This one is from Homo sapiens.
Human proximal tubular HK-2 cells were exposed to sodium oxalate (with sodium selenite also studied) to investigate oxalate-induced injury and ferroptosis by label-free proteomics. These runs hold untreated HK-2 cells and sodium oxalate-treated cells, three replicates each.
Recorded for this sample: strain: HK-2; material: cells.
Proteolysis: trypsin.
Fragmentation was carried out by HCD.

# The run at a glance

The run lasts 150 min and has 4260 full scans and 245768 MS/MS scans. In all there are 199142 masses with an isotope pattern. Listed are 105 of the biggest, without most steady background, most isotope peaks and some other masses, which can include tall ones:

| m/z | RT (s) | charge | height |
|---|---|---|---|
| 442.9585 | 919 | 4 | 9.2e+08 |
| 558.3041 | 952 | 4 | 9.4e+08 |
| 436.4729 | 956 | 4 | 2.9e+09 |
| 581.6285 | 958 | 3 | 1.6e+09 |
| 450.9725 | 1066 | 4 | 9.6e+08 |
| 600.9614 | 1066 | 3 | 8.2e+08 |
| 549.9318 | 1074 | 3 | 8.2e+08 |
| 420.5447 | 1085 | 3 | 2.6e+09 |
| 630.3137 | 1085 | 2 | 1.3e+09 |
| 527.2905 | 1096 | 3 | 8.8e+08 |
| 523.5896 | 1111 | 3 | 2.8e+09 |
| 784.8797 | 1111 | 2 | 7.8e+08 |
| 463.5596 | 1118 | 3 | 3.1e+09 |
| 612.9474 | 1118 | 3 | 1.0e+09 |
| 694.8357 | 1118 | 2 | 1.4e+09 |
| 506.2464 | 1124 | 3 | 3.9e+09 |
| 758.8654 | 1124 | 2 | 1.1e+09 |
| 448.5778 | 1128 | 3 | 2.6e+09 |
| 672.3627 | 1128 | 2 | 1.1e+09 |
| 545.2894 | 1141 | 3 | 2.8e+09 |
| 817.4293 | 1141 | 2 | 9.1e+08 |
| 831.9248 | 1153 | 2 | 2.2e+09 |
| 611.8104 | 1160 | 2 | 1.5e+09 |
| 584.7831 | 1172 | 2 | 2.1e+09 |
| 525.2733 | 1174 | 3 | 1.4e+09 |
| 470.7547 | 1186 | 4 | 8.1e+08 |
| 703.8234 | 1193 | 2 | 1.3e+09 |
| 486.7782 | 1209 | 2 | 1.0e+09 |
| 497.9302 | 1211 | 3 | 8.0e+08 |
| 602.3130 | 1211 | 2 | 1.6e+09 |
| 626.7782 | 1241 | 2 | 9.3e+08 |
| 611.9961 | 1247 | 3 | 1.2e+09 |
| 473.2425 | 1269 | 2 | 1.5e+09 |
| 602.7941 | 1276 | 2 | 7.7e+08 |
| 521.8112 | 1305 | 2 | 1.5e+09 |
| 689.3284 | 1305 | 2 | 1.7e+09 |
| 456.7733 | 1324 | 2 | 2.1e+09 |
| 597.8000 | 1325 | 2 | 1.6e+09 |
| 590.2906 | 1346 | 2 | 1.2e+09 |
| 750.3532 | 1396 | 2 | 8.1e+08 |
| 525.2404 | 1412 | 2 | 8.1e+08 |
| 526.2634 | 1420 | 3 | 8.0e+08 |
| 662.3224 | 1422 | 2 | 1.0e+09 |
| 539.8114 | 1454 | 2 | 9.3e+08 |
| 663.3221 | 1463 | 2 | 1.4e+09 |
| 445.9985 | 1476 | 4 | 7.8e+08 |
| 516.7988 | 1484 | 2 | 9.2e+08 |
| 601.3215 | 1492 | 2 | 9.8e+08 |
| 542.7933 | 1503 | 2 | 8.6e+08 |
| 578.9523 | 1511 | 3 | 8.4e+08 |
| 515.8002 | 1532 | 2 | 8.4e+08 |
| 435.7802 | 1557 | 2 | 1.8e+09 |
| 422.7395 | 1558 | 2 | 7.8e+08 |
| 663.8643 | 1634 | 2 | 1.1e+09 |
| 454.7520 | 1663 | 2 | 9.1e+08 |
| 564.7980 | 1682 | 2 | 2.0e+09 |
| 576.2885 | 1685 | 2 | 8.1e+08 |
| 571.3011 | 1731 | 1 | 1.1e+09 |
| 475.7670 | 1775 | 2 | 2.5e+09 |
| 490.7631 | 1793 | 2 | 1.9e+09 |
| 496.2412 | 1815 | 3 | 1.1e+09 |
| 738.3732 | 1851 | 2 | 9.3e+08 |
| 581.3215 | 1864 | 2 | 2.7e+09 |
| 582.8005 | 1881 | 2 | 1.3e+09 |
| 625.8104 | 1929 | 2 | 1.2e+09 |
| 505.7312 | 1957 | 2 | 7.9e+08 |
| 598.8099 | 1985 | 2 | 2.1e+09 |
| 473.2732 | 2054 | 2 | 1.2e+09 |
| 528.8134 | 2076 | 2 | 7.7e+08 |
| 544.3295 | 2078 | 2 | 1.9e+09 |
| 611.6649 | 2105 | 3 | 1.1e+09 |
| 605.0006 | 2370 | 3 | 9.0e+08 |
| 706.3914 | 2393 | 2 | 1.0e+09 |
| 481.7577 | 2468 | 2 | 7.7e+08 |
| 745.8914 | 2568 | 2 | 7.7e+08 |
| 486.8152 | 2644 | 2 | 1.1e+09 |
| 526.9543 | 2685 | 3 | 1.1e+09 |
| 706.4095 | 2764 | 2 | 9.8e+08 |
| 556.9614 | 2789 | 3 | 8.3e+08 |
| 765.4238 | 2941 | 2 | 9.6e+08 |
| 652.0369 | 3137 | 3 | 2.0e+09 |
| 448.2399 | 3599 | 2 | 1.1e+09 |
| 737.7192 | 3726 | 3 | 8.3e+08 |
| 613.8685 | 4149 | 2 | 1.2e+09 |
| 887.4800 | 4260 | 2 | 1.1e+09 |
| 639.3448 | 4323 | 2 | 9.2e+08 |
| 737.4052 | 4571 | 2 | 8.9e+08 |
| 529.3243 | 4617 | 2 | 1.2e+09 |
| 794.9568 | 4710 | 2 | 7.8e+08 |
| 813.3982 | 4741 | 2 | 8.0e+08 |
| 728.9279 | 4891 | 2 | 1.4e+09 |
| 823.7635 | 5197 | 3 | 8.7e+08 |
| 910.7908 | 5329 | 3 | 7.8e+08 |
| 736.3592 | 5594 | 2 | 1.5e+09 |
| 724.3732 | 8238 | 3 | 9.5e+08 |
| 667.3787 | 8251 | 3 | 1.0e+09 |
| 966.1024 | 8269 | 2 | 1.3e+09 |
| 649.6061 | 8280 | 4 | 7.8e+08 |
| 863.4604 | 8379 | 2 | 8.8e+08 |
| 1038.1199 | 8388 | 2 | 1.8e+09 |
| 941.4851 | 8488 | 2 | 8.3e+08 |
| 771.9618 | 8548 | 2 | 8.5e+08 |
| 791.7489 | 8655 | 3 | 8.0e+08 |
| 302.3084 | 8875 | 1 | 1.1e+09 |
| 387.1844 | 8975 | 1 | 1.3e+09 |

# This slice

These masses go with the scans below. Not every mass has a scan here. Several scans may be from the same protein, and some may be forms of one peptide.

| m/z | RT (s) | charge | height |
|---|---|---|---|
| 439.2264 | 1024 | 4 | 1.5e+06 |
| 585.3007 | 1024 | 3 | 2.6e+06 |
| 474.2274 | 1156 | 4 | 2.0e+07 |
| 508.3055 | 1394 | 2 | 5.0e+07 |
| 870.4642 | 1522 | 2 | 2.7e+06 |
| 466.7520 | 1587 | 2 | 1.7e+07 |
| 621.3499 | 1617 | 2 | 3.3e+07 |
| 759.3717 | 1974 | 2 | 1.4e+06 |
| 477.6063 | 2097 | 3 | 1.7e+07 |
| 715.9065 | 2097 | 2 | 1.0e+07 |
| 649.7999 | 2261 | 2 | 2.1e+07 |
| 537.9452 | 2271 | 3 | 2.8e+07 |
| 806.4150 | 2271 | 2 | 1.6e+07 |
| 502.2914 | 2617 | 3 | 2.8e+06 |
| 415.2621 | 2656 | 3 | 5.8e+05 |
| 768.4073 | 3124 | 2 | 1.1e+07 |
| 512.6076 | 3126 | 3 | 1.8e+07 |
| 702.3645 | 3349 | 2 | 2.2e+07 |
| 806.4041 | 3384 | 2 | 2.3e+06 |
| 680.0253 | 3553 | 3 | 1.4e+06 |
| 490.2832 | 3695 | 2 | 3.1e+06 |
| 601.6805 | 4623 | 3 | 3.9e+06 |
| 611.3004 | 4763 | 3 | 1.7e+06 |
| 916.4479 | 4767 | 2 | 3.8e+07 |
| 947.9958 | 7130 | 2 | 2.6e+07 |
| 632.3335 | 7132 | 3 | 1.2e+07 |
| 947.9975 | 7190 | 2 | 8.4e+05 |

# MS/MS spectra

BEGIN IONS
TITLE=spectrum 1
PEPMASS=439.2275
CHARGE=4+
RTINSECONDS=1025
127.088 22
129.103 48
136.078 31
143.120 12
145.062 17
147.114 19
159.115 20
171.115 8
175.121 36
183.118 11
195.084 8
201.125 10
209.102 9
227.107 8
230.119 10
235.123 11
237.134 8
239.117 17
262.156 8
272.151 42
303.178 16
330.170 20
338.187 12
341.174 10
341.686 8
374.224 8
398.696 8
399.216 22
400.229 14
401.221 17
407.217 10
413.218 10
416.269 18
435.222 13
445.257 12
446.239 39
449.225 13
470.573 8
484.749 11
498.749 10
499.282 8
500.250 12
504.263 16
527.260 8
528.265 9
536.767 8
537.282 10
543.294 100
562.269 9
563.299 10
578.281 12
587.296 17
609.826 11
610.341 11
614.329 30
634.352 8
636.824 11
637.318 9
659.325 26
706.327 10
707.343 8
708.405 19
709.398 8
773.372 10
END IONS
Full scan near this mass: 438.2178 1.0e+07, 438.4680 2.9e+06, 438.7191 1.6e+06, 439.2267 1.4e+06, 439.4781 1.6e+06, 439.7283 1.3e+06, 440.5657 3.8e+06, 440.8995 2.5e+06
Rank 1: GSVTHVTSFSHAPPSSR
Confidence: very strong, 99%
Explained peaks: b2+ at 145.062, y1+ at 175.121, y2+ at 262.156, y5++ at 272.151, int(VTH) at 338.187, b7++ at 341.686, y4+ at 446.239, y13+++ at 470.573, y14+++ at 504.263, b16+++ at 527.260, y10++ at 536.767, y15+++ at 537.282, y5+ at 543.294, b6-H2O+ at 563.299, y11-H2O++ at 578.281, y11++ at 587.296, y6+ at 614.329, y12++ at 636.824

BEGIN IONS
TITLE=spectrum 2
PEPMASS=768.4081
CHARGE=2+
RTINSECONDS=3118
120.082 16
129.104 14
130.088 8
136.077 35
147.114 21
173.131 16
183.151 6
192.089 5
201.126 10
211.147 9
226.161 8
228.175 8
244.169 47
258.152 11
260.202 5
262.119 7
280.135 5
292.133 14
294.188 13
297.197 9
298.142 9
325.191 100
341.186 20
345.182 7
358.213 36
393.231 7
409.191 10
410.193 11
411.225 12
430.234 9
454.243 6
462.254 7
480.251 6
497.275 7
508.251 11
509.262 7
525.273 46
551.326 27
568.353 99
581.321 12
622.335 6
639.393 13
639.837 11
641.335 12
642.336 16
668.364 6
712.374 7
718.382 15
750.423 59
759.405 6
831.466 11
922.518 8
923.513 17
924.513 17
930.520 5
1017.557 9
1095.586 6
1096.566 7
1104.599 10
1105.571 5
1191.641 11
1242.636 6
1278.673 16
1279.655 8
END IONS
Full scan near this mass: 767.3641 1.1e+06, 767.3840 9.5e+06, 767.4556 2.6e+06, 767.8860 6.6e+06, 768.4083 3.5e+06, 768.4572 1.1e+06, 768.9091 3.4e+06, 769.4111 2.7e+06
Rank 1: SGISSSSVLHGMVFK
Confidence: very strong, 99%
Explained peaks: imm. F at 120.082, y1-H2O+ at 129.104, y1-NH3+ at 130.088, y1+ at 147.114, b3+ at 258.152, y2+ at 294.188, b4+ at 345.182, y5+ at 581.321, y12++ at 639.837, y6+ at 718.382, parent-H2O++ at 759.405, y7+ at 831.466, y8+ at 930.520, y9+ at 1017.557, y10+ at 1104.599, y11+ at 1191.641, b13+ at 1242.636, y12+ at 1278.673

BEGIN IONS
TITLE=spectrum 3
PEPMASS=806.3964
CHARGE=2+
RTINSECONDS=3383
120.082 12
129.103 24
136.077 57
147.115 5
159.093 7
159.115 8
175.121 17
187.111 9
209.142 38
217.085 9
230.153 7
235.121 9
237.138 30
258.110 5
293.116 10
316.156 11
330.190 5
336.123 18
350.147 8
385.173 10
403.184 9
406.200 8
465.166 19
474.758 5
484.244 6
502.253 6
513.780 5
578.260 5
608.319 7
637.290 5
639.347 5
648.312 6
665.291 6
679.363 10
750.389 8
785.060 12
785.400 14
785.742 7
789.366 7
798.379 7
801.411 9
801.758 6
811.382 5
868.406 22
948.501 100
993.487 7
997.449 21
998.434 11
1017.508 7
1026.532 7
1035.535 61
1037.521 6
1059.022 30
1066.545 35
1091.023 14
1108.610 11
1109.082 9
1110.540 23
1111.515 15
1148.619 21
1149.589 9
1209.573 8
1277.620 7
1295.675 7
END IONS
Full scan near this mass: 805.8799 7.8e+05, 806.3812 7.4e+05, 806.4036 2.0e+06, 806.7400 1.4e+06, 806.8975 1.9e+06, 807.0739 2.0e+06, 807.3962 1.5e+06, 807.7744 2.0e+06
Rank 1: SVSEVIEGYEIAC(cam)R
Confidence: very strong, 99%
Explained peaks: imm. Y at 136.077, a2+ at 159.115, y1+ at 175.121, b2+ at 187.111, b4-H2O+ at 385.173, b4+ at 403.184, int(YEI) at 406.200, b5-H2O+ at 484.244, b5+ at 502.253, y5+ at 648.312, b8+ at 801.411, y6+ at 811.382, y7+ at 868.406, y8+ at 997.449, y9+ at 1110.540, y10+ at 1209.573, b12+ at 1277.620

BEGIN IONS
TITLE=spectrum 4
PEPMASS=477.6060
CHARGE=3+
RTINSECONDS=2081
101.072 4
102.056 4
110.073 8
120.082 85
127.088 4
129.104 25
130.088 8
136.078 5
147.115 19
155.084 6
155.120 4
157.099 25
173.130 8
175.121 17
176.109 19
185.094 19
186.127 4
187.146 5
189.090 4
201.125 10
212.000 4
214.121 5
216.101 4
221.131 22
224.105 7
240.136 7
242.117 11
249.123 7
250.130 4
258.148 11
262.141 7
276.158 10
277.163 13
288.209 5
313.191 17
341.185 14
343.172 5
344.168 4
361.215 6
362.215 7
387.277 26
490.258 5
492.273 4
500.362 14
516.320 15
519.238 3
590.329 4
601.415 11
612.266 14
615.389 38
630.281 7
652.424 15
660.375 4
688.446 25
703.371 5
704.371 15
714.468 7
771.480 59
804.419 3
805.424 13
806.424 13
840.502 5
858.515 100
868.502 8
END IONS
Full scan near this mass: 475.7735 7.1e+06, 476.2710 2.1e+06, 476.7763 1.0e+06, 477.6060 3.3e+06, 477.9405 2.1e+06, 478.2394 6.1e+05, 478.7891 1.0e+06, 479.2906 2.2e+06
Rank 1: EKEDGAISTIVLR
Confidence: very strong, 99%
Explained peaks: a1+ at 102.056, y1+ at 175.121, b3-H2O++ at 185.094, b2-H2O+ at 240.136, b2+ at 258.148, y2+ at 288.209, y3+ at 387.277, y4+ at 500.362, y5+ at 601.415, b6-H2O+ at 612.266, b6+ at 630.281, y6+ at 688.446

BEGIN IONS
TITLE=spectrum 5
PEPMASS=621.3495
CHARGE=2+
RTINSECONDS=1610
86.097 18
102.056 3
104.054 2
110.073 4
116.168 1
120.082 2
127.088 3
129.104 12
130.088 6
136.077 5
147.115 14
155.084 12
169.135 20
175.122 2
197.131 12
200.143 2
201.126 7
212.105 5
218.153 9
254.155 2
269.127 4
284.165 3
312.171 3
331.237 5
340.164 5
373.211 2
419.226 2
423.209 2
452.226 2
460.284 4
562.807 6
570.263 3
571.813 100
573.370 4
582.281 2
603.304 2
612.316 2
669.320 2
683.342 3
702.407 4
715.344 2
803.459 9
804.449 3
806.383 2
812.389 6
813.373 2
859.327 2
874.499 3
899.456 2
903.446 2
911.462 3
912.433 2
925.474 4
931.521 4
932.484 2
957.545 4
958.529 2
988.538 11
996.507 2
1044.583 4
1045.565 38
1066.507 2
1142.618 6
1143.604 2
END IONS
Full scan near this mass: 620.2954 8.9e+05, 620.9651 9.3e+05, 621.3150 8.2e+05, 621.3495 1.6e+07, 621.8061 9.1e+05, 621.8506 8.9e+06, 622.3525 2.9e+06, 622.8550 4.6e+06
Rank 1: VPGGGATEIELAK
Confidence: very strong, 99%
Explained peaks: imm. L/I at 86.097, imm. E at 102.056, int(PG-CO) at 127.088, y1-H2O+ at 129.104, y1-NH3+ at 130.088, y1+ at 147.115, int(PG) at 155.084, a2+ at 169.135, b2+ at 197.131, y2-H2O+ at 200.143, y2-NH3+ at 201.126, int(PGG) at 212.105, y2+ at 218.153, b3+ at 254.155, int(PGGG) at 269.127, y3+ at 331.237, int(PGGGA) at 340.164, y4+ at 460.284, y12-H2O++ at 562.807, y12++ at 571.813, y5+ at 573.370, b8+ at 669.320, y6+ at 702.407, y7+ at 803.459, y8+ at 874.499, b10+ at 911.462, y9+ at 931.521, y10+ at 988.538, y11+ at 1045.565, y12+ at 1142.618

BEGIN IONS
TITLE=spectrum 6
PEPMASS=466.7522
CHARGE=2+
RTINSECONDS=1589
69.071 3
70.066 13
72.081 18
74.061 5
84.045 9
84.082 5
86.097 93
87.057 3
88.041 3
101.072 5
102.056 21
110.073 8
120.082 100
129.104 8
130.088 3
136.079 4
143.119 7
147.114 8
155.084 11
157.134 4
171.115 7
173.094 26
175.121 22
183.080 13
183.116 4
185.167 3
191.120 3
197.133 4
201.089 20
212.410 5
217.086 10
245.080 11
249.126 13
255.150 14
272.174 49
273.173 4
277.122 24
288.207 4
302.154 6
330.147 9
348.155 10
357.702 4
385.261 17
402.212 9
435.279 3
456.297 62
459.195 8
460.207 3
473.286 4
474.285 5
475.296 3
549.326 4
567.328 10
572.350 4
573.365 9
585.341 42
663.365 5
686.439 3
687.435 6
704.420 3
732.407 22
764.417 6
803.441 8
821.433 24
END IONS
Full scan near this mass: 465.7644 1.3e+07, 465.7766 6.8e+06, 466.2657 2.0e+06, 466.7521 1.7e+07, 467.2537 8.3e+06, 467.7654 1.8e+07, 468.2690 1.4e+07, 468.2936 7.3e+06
Rank 1: EAFEAIPR
Confidence: very strong, 99%
Explained peaks: imm. P at 70.066, imm. E-H2O at 84.045, imm. L/I at 86.097, a1+ at 102.056, imm. F at 120.082, a2+ at 173.094, y1+ at 175.121, b2-H2O+ at 183.080, b2+ at 201.089, int(FE-CO) at 249.126, y2-NH3+ at 255.150, y2+ at 272.174, int(FE) at 277.122, b3-H2O+ at 330.147, b3+ at 348.155, y6-H2O++ at 357.702, y3+ at 385.261, y4+ at 456.297, b4-H2O+ at 459.195, y5-H2O+ at 567.328, y5+ at 585.341, y6+ at 732.407, y7+ at 803.441

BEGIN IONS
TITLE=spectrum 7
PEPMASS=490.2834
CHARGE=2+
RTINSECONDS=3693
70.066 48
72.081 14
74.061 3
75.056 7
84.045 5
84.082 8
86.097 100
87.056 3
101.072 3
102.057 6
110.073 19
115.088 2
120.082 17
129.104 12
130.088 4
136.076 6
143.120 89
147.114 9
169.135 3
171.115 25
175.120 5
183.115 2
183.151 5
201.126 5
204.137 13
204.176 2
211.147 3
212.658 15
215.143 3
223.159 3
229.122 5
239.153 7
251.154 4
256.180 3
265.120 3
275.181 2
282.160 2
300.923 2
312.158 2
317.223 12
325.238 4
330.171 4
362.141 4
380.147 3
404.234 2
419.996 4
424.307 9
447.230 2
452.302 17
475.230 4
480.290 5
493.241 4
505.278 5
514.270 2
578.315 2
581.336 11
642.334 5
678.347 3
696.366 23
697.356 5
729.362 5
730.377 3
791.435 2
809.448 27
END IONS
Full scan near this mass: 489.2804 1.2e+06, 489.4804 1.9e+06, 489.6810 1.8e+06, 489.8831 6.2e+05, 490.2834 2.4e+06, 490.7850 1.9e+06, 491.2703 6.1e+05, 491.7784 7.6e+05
Rank 1: GILDTYLGK
Confidence: very strong, 99%
Explained peaks: imm. T at 74.061, imm. K-NH3 at 84.082, imm. L/I at 86.097, y1-H2O+ at 129.104, y1-NH3+ at 130.088, imm. Y at 136.076, a2+ at 143.120, y1+ at 147.114, b2+ at 171.115, int(LD-CO) at 201.126, y2+ at 204.137, int(LD) at 229.122, int(TY) at 265.120, int(LDT-H2O) at 312.158, y3+ at 317.223, int(LDT) at 330.171, int(DTY-H2O) at 362.141, int(DTY) at 380.147, y4+ at 480.290, y5+ at 581.336, y6-H2O+ at 678.347, y6+ at 696.366, y7-H2O+ at 791.435, y7+ at 809.448

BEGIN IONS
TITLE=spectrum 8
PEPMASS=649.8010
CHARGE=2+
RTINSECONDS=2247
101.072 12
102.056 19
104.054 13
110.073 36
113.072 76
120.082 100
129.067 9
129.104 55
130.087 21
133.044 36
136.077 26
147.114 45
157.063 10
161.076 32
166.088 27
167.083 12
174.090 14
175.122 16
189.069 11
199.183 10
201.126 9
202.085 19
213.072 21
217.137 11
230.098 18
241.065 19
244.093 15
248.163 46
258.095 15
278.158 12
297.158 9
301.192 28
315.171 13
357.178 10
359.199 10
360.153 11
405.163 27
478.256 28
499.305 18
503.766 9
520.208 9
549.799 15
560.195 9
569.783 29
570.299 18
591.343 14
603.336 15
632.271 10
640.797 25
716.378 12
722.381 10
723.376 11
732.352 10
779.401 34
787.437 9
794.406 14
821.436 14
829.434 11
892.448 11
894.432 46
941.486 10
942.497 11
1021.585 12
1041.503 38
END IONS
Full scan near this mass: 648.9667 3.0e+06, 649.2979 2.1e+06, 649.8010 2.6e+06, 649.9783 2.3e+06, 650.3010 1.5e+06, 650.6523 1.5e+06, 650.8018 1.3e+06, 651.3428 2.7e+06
Rank 1: C(cam)PFDGMITETK
Confidence: very strong, 99%
Explained peaks: imm. E at 102.056, imm. M at 104.054, imm. F at 120.082, y1-H2O+ at 129.104, y1-NH3+ at 130.087, a1+ at 133.044, y1+ at 147.114, a2+ at 230.098, y2+ at 248.163, b2+ at 258.095, y3-H2O+ at 359.199, b3+ at 405.163, y4+ at 478.256, y10++ at 569.783, y5+ at 591.343, parent-H2O++ at 640.797, y6+ at 722.381, y7+ at 779.401, y8+ at 894.432, y9+ at 1041.503

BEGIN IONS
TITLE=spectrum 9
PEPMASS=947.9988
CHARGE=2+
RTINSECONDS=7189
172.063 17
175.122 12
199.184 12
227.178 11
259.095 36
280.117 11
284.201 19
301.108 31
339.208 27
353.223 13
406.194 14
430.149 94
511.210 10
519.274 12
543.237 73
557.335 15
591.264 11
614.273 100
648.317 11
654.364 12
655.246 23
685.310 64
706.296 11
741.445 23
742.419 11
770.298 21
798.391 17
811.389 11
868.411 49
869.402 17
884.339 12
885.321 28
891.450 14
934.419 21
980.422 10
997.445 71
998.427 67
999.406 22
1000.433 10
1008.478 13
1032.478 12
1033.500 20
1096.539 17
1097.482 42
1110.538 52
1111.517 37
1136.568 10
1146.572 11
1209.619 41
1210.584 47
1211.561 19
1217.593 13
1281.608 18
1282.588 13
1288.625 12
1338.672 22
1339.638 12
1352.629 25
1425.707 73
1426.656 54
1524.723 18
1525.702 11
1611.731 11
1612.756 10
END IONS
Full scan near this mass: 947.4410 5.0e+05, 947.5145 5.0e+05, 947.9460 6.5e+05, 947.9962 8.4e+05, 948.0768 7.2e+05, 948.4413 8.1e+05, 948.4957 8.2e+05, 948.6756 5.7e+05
Compared with scan 3, the neutral mass is about 283.20 Da heavier. Recurring here: scan 3's y1+, y5+, y6+, y7+, y8+ and y9+.
Rank 1: IGLSVSEVIEGYEIAC(cam)R
Confidence: very strong, 99%
Explained peaks: y1+ at 175.122, b3+ at 284.201, b4-H2O+ at 353.223, y3+ at 406.194, y4+ at 519.274, b6+ at 557.335, y5+ at 648.317, y6+ at 811.389, y7+ at 868.411, y16++ at 891.450, y8-NH3+ at 980.422, y8+ at 997.445, y9+ at 1110.538, y10+ at 1209.619, y11+ at 1338.672, y12+ at 1425.707, y13+ at 1524.723

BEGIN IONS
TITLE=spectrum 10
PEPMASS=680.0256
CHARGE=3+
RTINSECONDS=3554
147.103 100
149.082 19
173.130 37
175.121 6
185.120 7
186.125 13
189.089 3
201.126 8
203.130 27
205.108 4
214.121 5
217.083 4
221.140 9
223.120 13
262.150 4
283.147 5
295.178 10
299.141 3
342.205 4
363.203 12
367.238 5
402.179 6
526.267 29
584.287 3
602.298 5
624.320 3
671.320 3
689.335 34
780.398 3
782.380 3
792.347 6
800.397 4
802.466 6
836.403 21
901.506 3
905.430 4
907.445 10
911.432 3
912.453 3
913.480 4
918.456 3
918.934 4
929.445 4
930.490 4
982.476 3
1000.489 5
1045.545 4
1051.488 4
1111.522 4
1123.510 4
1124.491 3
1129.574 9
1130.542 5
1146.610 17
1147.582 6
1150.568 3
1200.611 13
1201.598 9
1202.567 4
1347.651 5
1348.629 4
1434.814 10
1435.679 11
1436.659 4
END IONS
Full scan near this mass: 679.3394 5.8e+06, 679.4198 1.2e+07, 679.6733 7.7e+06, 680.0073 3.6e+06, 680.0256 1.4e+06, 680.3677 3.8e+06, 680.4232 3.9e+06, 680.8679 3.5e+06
Rank 1: YLVGGLSGVDEGLSSTENLK
Confidence: very weak, 15%
Close rivals: AHEILPNLVC(cam)C(cam)SAK(carb)NLR [very weak, 10%]
More than one sequence is compatible with the scan.
Explained peaks, taking the likeliest candidate: y9-H2O+ at 930.490, b12-H2O+ at 1129.574, b12+ at 1147.582, y14+ at 1435.679

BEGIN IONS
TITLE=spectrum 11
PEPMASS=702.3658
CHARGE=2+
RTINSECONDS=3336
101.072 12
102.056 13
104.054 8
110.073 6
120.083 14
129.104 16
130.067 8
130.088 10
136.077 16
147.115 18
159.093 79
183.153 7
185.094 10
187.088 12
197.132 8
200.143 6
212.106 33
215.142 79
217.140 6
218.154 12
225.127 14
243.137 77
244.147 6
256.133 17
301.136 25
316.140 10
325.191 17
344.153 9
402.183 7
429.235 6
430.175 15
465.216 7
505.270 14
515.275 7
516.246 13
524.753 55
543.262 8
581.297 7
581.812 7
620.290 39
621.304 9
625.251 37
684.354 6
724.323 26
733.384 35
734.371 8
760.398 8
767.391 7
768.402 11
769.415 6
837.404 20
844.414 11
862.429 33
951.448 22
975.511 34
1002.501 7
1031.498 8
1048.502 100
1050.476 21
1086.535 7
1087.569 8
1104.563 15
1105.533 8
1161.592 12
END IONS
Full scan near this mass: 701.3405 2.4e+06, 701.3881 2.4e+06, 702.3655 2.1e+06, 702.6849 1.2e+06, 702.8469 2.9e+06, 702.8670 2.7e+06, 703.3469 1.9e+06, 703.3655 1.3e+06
Rank 1: EILPNLVC(cam)C(cam)SAK
Confidence: very strong, 99%
Explained peaks: a1+ at 102.056, y1-H2O+ at 129.104, y1-NH3+ at 130.088, y1+ at 147.115, y2-H2O+ at 200.143, int(PN) at 212.106, a2+ at 215.142, y2+ at 218.154, b2-H2O+ at 225.127, b2+ at 243.137, int(LPN) at 325.191, y4+ at 465.216, y9-NH3++ at 516.246, y9++ at 524.753, y10++ at 581.297, y5+ at 625.251, y6+ at 724.323, y7+ at 837.404, y8+ at 951.448, y9+ at 1048.502, y10+ at 1161.592

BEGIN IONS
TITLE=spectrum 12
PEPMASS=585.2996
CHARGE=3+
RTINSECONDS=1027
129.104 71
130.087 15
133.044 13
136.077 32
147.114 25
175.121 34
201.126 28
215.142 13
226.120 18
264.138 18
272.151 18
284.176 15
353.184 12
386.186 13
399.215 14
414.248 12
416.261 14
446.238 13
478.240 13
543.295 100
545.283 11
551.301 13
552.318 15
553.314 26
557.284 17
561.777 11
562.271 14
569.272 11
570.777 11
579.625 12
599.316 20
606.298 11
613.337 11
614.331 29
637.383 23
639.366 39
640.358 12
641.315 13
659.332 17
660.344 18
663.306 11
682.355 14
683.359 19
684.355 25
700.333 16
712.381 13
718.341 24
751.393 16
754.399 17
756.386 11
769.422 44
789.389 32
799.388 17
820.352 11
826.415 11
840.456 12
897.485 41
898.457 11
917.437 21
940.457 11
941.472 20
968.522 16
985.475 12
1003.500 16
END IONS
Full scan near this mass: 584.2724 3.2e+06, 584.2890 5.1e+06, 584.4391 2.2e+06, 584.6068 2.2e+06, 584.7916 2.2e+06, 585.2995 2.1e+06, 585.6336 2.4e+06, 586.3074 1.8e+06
The same neutral mass as scan 1, in a different charge state and at about the same time. The peaks in common include that scan's y1+, y4+, y5+, y5++ and y6+.
Rank 1: GSVTHVTSFSHAPPSSR
Confidence: strong, 90%
Explained peaks: y1+ at 175.121, b3-H2O+ at 226.120, y5++ at 272.151, int(APPS) at 353.184, y4+ at 446.238, y5+ at 543.295, b11-H2O++ at 561.777, b11++ at 570.777, parent-NH3+++ at 579.625, b12++ at 606.298, y6+ at 614.331, b7+ at 682.355, y7+ at 751.393, b9-H2O+ at 898.457, b10+ at 1003.500

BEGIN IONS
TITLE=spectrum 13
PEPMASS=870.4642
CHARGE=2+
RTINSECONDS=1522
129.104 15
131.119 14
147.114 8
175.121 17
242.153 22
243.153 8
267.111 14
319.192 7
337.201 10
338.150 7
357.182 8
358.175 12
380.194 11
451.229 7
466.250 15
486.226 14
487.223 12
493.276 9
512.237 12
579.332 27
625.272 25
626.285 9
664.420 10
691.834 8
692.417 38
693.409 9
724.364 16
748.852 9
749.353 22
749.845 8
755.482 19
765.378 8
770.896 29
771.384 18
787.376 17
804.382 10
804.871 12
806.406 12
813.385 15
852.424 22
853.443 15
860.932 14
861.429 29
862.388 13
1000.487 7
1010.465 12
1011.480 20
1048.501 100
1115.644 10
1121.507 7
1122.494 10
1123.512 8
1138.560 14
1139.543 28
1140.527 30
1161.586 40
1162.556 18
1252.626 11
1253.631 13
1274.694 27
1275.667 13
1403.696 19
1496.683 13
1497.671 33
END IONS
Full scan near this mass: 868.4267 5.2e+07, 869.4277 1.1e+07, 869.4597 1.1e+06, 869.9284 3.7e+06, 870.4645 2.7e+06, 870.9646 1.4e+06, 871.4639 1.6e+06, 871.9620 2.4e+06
Compared with scan 11, the neutral mass is about 336.20 Da heavier. The peaks in common include that scan's y1+, y9+ and y10+. Moved by the same mass: that scan's b2+ to 579.332 (b5+ here).
Rank 1: KAHEILPNLVC(cam)C(cam)SAK
Confidence: very strong, 99%
Explained peaks: y1-H2O+ at 129.104, y1+ at 147.114, b3-H2O+ at 319.192, b3+ at 337.201, int(AHE) at 338.150, int(HEI) at 380.194, b4+ at 466.250, b5+ at 579.332, a6+ at 664.420, b6+ at 692.417, y13++ at 770.896, y14++ at 806.406, y9+ at 1048.501, b10+ at 1115.644, y10+ at 1161.586, y11+ at 1274.694, y12+ at 1403.696

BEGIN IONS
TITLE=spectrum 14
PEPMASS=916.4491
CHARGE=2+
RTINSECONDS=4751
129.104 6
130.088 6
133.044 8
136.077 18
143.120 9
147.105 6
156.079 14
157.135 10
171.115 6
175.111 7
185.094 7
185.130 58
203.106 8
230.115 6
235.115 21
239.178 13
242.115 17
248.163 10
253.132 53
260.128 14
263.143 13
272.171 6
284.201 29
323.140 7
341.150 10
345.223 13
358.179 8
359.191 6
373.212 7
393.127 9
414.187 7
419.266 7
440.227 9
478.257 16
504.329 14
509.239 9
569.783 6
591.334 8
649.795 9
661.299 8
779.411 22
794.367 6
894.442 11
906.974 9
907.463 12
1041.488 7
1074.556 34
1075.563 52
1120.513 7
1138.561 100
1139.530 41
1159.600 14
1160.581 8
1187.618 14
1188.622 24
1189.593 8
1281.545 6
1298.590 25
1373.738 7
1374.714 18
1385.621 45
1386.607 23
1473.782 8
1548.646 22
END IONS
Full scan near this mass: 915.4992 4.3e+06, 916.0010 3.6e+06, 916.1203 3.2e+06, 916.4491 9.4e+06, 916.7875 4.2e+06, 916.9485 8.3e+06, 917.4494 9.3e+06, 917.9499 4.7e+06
Relative to scan 8, the neutral mass is about 533.30 Da heavier. Recurring here: that scan's y2+, y4+, y5+, y7+, y8+, y9+ and y10++.
Rank 1: IAVYSC(cam)PFDGMITETK
Confidence: very strong, 99%
Explained peaks: y1-H2O+ at 129.104, y1-NH3+ at 130.088, imm. C(cam) at 133.044, imm. Y at 136.077, int(AV-CO) at 143.120, a2+ at 157.135, int(AV) at 171.115, b2+ at 185.130, y2+ at 248.163, int(VY) at 263.143, b3+ at 284.201, y3-H2O+ at 359.191, y4+ at 478.257, y10++ at 569.783, y5+ at 591.334, y11++ at 649.795, y7+ at 779.411, y8+ at 894.442, y9+ at 1041.488, y10+ at 1138.561, y11-NH3+ at 1281.545, y11+ at 1298.590, y12+ at 1385.621

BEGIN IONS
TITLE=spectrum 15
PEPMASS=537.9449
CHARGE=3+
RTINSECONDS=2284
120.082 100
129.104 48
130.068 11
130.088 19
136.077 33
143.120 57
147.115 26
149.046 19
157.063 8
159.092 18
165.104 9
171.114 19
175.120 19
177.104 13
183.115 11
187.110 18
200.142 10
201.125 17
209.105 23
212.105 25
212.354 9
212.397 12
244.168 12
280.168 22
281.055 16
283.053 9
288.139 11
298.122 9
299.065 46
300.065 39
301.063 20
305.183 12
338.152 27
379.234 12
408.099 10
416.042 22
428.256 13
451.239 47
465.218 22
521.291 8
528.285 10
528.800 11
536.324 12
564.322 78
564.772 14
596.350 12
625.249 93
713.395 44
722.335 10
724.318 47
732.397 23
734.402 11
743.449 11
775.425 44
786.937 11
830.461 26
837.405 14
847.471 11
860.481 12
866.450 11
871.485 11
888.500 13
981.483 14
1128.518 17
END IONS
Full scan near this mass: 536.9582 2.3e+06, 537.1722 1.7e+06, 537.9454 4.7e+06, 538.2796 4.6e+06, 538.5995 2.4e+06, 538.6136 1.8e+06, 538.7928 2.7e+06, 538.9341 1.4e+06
Relative to scan 13, the neutral mass is about 128.10 Da lighter. Recurring here: that scan's y1+. Moved by the same mass: scan 13's b3+ to 209.105 (b2+ here), b4+ to 338.152 (b3+ here), b5+ to 451.239 (b4+ here), b6+ to 564.322 (b5+ here).
Rank 1: AHEILPNLVC(cam)C(cam)SAK
Confidence: very strong, 99%
Explained peaks: y1-H2O+ at 129.104, y1-NH3+ at 130.088, y1+ at 147.115, y2-H2O+ at 200.142, y2-NH3+ at 201.125, b2+ at 209.105, y3+ at 305.183, b3+ at 338.152, b4+ at 451.239, y4+ at 465.218, a5+ at 536.324, b5+ at 564.322, y5+ at 625.249, y6+ at 724.318, b7+ at 775.425, y7+ at 837.405, b8-NH3+ at 871.485, b8+ at 888.500

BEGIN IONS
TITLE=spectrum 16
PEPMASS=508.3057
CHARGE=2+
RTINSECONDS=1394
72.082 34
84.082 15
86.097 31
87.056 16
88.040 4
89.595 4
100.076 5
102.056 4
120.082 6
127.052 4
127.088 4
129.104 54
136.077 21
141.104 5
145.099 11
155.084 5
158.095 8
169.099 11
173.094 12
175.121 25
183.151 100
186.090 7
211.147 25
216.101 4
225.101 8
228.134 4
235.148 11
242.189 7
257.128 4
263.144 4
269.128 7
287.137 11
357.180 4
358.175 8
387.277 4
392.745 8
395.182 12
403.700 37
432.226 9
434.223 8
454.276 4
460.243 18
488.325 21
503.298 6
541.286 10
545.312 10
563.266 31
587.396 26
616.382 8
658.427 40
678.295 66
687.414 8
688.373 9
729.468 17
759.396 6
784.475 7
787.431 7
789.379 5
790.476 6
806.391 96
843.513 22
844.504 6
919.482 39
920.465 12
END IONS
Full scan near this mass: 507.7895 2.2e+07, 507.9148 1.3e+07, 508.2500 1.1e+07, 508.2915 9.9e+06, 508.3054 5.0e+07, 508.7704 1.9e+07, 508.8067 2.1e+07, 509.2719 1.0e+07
Rank 1: ATNAAVTVLR
Confidence: very strong, 99%
Explained peaks: imm. V at 72.082, imm. L/I at 86.097, imm. N at 87.056, a2+ at 145.099, b2-H2O+ at 155.084, y1-NH3+ at 158.095, b2+ at 173.094, y1+ at 175.121, int(NAA) at 257.128, b3-H2O+ at 269.128, b3+ at 287.137, b4+ at 358.175, y3+ at 387.277, y4+ at 488.325, y5+ at 587.396, y6+ at 658.427, y7+ at 729.468, y8+ at 843.513

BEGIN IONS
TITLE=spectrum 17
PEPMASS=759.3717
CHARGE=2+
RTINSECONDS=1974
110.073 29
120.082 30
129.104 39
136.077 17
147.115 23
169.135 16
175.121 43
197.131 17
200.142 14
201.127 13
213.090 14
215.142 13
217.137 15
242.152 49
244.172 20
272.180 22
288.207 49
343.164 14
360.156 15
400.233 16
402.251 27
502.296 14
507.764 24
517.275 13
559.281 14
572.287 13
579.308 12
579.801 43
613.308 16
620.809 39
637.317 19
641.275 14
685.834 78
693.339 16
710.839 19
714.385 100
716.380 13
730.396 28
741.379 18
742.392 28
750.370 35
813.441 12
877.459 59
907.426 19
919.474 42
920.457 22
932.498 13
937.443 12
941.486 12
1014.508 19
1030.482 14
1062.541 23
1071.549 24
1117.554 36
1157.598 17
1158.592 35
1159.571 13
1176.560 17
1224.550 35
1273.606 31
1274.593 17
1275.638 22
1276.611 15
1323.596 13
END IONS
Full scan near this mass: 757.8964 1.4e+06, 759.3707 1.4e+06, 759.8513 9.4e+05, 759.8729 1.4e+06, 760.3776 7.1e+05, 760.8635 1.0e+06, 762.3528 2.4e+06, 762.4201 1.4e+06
Rank 1: FPDSGHFNVDNIR
Confidence: very strong, 99%
Explained peaks: imm. H at 110.073, imm. F at 120.082, y1+ at 175.121, a2+ at 217.137, y2+ at 288.207, int(DNI) at 343.164, b3+ at 360.156, y3+ at 402.251, y8++ at 507.764, y4+ at 517.275, y10++ at 579.801, y11++ at 637.317, b6+ at 641.275, y12++ at 685.834, y6+ at 730.396, parent-H2O++ at 750.370, y7+ at 877.459, y8+ at 1014.508, y9+ at 1071.549, y10+ at 1158.592, y11+ at 1273.606

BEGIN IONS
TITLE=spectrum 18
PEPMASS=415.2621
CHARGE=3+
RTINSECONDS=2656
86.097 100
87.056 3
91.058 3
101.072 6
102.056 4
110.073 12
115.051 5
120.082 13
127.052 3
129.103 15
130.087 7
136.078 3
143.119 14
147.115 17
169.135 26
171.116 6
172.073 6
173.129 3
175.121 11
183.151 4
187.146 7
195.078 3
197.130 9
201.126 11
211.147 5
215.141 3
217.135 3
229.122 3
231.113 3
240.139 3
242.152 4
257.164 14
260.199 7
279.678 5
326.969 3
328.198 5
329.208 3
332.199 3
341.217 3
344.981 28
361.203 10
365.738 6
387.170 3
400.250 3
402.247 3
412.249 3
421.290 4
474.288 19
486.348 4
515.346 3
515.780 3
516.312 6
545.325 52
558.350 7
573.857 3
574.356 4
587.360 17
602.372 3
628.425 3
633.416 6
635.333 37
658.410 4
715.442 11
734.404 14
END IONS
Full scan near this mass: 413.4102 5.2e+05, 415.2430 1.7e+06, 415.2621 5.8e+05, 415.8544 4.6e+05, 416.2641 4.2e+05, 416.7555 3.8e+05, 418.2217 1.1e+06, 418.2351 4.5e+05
Rank 1: PPLLHVAALGQK
Confidence: very strong, 99%
Explained peaks: imm. L/I at 86.097, imm. Q at 101.072, imm. H at 110.073, y1-H2O+ at 129.103, y1-NH3+ at 130.087, y1+ at 147.115, int(VAA) at 242.152, y2-H2O+ at 257.164, b5++ at 279.678, b6++ at 329.208, y3+ at 332.199, b8++ at 400.250, y8++ at 412.249, b4+ at 421.290, y5+ at 516.312, b5+ at 558.350, y11++ at 573.857, y11++ isotope at 574.356, y6+ at 587.360

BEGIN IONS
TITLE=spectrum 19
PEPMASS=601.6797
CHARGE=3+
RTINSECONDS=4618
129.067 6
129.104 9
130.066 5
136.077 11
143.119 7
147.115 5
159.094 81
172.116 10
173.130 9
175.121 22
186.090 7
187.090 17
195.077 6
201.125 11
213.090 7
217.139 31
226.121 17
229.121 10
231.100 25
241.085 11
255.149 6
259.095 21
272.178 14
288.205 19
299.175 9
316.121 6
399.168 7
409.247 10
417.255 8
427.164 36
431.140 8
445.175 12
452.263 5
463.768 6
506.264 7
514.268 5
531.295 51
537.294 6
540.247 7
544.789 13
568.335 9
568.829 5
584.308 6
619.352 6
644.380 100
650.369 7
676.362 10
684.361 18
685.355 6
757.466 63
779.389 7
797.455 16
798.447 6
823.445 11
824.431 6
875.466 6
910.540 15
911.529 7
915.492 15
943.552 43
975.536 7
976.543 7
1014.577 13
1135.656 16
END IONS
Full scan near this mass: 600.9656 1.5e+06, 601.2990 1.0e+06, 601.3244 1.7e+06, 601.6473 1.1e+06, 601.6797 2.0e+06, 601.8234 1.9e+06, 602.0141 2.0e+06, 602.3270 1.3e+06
Rank 1: QGILGAQPQLIFQPHR
Confidence: strong, 90%
Explained peaks: y1+ at 175.121, b2+ at 186.090, b3+ at 299.175, b5-NH3+ at 452.263, y4+ at 537.294, y9++ at 568.335, b7-H2O+ at 650.369, y5+ at 684.361, y6+ at 797.455, y7+ at 910.540, y9+ at 1135.656

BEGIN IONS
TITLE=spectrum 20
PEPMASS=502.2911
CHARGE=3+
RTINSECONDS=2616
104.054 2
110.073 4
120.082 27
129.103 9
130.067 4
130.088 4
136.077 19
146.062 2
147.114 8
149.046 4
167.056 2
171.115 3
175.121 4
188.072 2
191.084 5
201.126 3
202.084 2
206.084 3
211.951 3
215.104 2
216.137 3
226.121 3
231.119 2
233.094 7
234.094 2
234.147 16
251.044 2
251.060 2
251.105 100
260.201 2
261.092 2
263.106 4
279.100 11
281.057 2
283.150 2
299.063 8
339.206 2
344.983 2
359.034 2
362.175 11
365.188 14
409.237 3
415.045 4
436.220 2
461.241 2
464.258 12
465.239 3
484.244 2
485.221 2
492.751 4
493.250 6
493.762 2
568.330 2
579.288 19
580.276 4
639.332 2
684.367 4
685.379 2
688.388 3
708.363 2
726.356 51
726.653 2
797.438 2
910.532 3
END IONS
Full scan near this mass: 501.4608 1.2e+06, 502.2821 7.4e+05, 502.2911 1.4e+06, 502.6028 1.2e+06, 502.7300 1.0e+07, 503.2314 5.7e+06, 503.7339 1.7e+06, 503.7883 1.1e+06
Compared with scan 19, the neutral mass is about 298.17 Da lighter. Shared peaks include that scan's y1+, y5+, y7+ and y9++.
Rank 1: LGAQPQLIFQPHR
Confidence: weak, 60%
Explained peaks: imm. H at 110.073, imm. F at 120.082, b2+ at 171.115, y1+ at 175.121, y3+ at 409.237, y9++ at 568.330, y5+ at 684.367, y7+ at 910.532

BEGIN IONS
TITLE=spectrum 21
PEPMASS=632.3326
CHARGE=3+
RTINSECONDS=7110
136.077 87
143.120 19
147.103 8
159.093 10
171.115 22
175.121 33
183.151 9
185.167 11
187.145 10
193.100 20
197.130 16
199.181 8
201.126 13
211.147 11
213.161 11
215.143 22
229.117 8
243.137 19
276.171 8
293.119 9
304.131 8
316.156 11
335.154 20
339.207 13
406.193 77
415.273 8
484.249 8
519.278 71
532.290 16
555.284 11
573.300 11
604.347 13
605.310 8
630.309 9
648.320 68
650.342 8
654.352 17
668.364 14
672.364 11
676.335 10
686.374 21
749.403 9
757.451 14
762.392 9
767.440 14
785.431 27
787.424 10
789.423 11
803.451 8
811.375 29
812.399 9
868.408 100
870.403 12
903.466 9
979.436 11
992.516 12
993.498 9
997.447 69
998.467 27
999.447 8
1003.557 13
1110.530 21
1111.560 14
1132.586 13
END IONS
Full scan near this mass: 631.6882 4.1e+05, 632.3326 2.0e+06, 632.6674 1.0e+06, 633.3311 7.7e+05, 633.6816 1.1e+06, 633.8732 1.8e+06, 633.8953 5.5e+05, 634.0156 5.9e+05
The same neutral mass as scan 9, in a different charge state. Shared peaks include scan 9's y1+, y3+, y4+, y5+, y6+, y7+, y8+ and y9+.
Rank 1: IGLSVSEVIEGYEIAC(cam)R
Confidence: very strong, 99%
Explained peaks: imm. Y at 136.077, a2+ at 143.120, b2+ at 171.115, y1+ at 175.121, int(VI-CO) at 185.167, int(LS) at 201.126, int(VI) at 213.161, int(IE-CO) at 215.143, int(IE) at 243.137, y5-NH3++ at 316.156, y2+ at 335.154, y3+ at 406.193, y4+ at 519.278, y10++ at 605.310, y5-H2O+ at 630.309, y5+ at 648.320, b7-H2O+ at 668.364, b7+ at 686.374, a8+ at 757.451, b8-H2O+ at 767.440, b8+ at 785.431, y6+ at 811.375, y7+ at 868.408, y8-H2O+ at 979.436, y8+ at 997.447, y9+ at 1110.530

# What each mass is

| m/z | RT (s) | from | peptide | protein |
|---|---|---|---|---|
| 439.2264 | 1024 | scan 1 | GSVTHVTSFSHAPPSSR | SMTN |
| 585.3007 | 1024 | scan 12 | GSVTHVTSFSHAPPSSR | SMTN |
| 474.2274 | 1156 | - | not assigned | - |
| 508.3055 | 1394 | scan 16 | ATNAAVTVLR | CCT8 |
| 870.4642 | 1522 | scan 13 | KAHEILPNLVC(cam)C(cam)SAK | CCT8 |
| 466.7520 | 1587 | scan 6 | EAFEAIPR | CCT8 |
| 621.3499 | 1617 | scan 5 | VPGGGATEIELAK | CCT8 |
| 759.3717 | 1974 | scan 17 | FPDSGHFNVDNIR | CCT8 |
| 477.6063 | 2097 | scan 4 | EKEDGAISTIVLR | CCT8 |
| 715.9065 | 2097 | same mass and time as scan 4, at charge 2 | EKEDGAISTIVLR | CCT8 |
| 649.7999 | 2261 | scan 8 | C(cam)PFDGMITETK | CCT8 |
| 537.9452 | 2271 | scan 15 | AHEILPNLVC(cam)C(cam)SAK | CCT8 |
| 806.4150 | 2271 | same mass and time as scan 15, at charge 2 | AHEILPNLVC(cam)C(cam)SAK | CCT8 |
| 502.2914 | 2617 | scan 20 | LGAQPQLIFQPHR (uncertain) | CCAR2, if the peptide is right |
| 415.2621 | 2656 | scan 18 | PPLLHVAALGQK | CCAR2 |
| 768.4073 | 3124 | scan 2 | SGISSSSVLHGMVFK | CCT8 |
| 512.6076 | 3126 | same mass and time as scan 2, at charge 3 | SGISSSSVLHGMVFK | CCT8 |
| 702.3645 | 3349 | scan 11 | EILPNLVC(cam)C(cam)SAK | CCT8 |
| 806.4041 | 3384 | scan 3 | SVSEVIEGYEIAC(cam)R | CCT8 |
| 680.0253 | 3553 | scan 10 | YLVGGLSGVDEGLSSTENLK (only a guess) | TEX10, if the peptide is right |
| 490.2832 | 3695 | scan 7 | GILDTYLGK | CCT8 |
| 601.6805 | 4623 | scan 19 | QGILGAQPQLIFQPHR | CCAR2 |
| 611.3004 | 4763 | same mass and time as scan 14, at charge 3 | IAVYSC(cam)PFDGMITETK | CCT8 |
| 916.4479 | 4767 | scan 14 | IAVYSC(cam)PFDGMITETK | CCT8 |
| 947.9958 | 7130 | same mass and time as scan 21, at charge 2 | IGLSVSEVIEGYEIAC(cam)R | CCT8 |
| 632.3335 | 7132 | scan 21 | IGLSVSEVIEGYEIAC(cam)R | CCT8 |
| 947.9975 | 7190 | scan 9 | IGLSVSEVIEGYEIAC(cam)R | CCT8 |

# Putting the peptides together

- Scans 2, 3, 4, 5, 6, 7, 8, 9, 11, 13, 14, 15, 16, 17 and 21: 14 peptides of T-complex protein 1 subunit theta (CCT8, P50990). These scans cover residues 121-152, 191-203, 210-224, 239-254, 366-378, 409-421, 443-450, 496-504 and 511-520 of its 548 residues.
- Scans 18 and 19: 2 peptides of Cell cycle and apoptosis regulator protein 2 (CCAR2, Q8N163). These scans cover residues 127-154 of its 923 residues. Scan 20 may belong here too.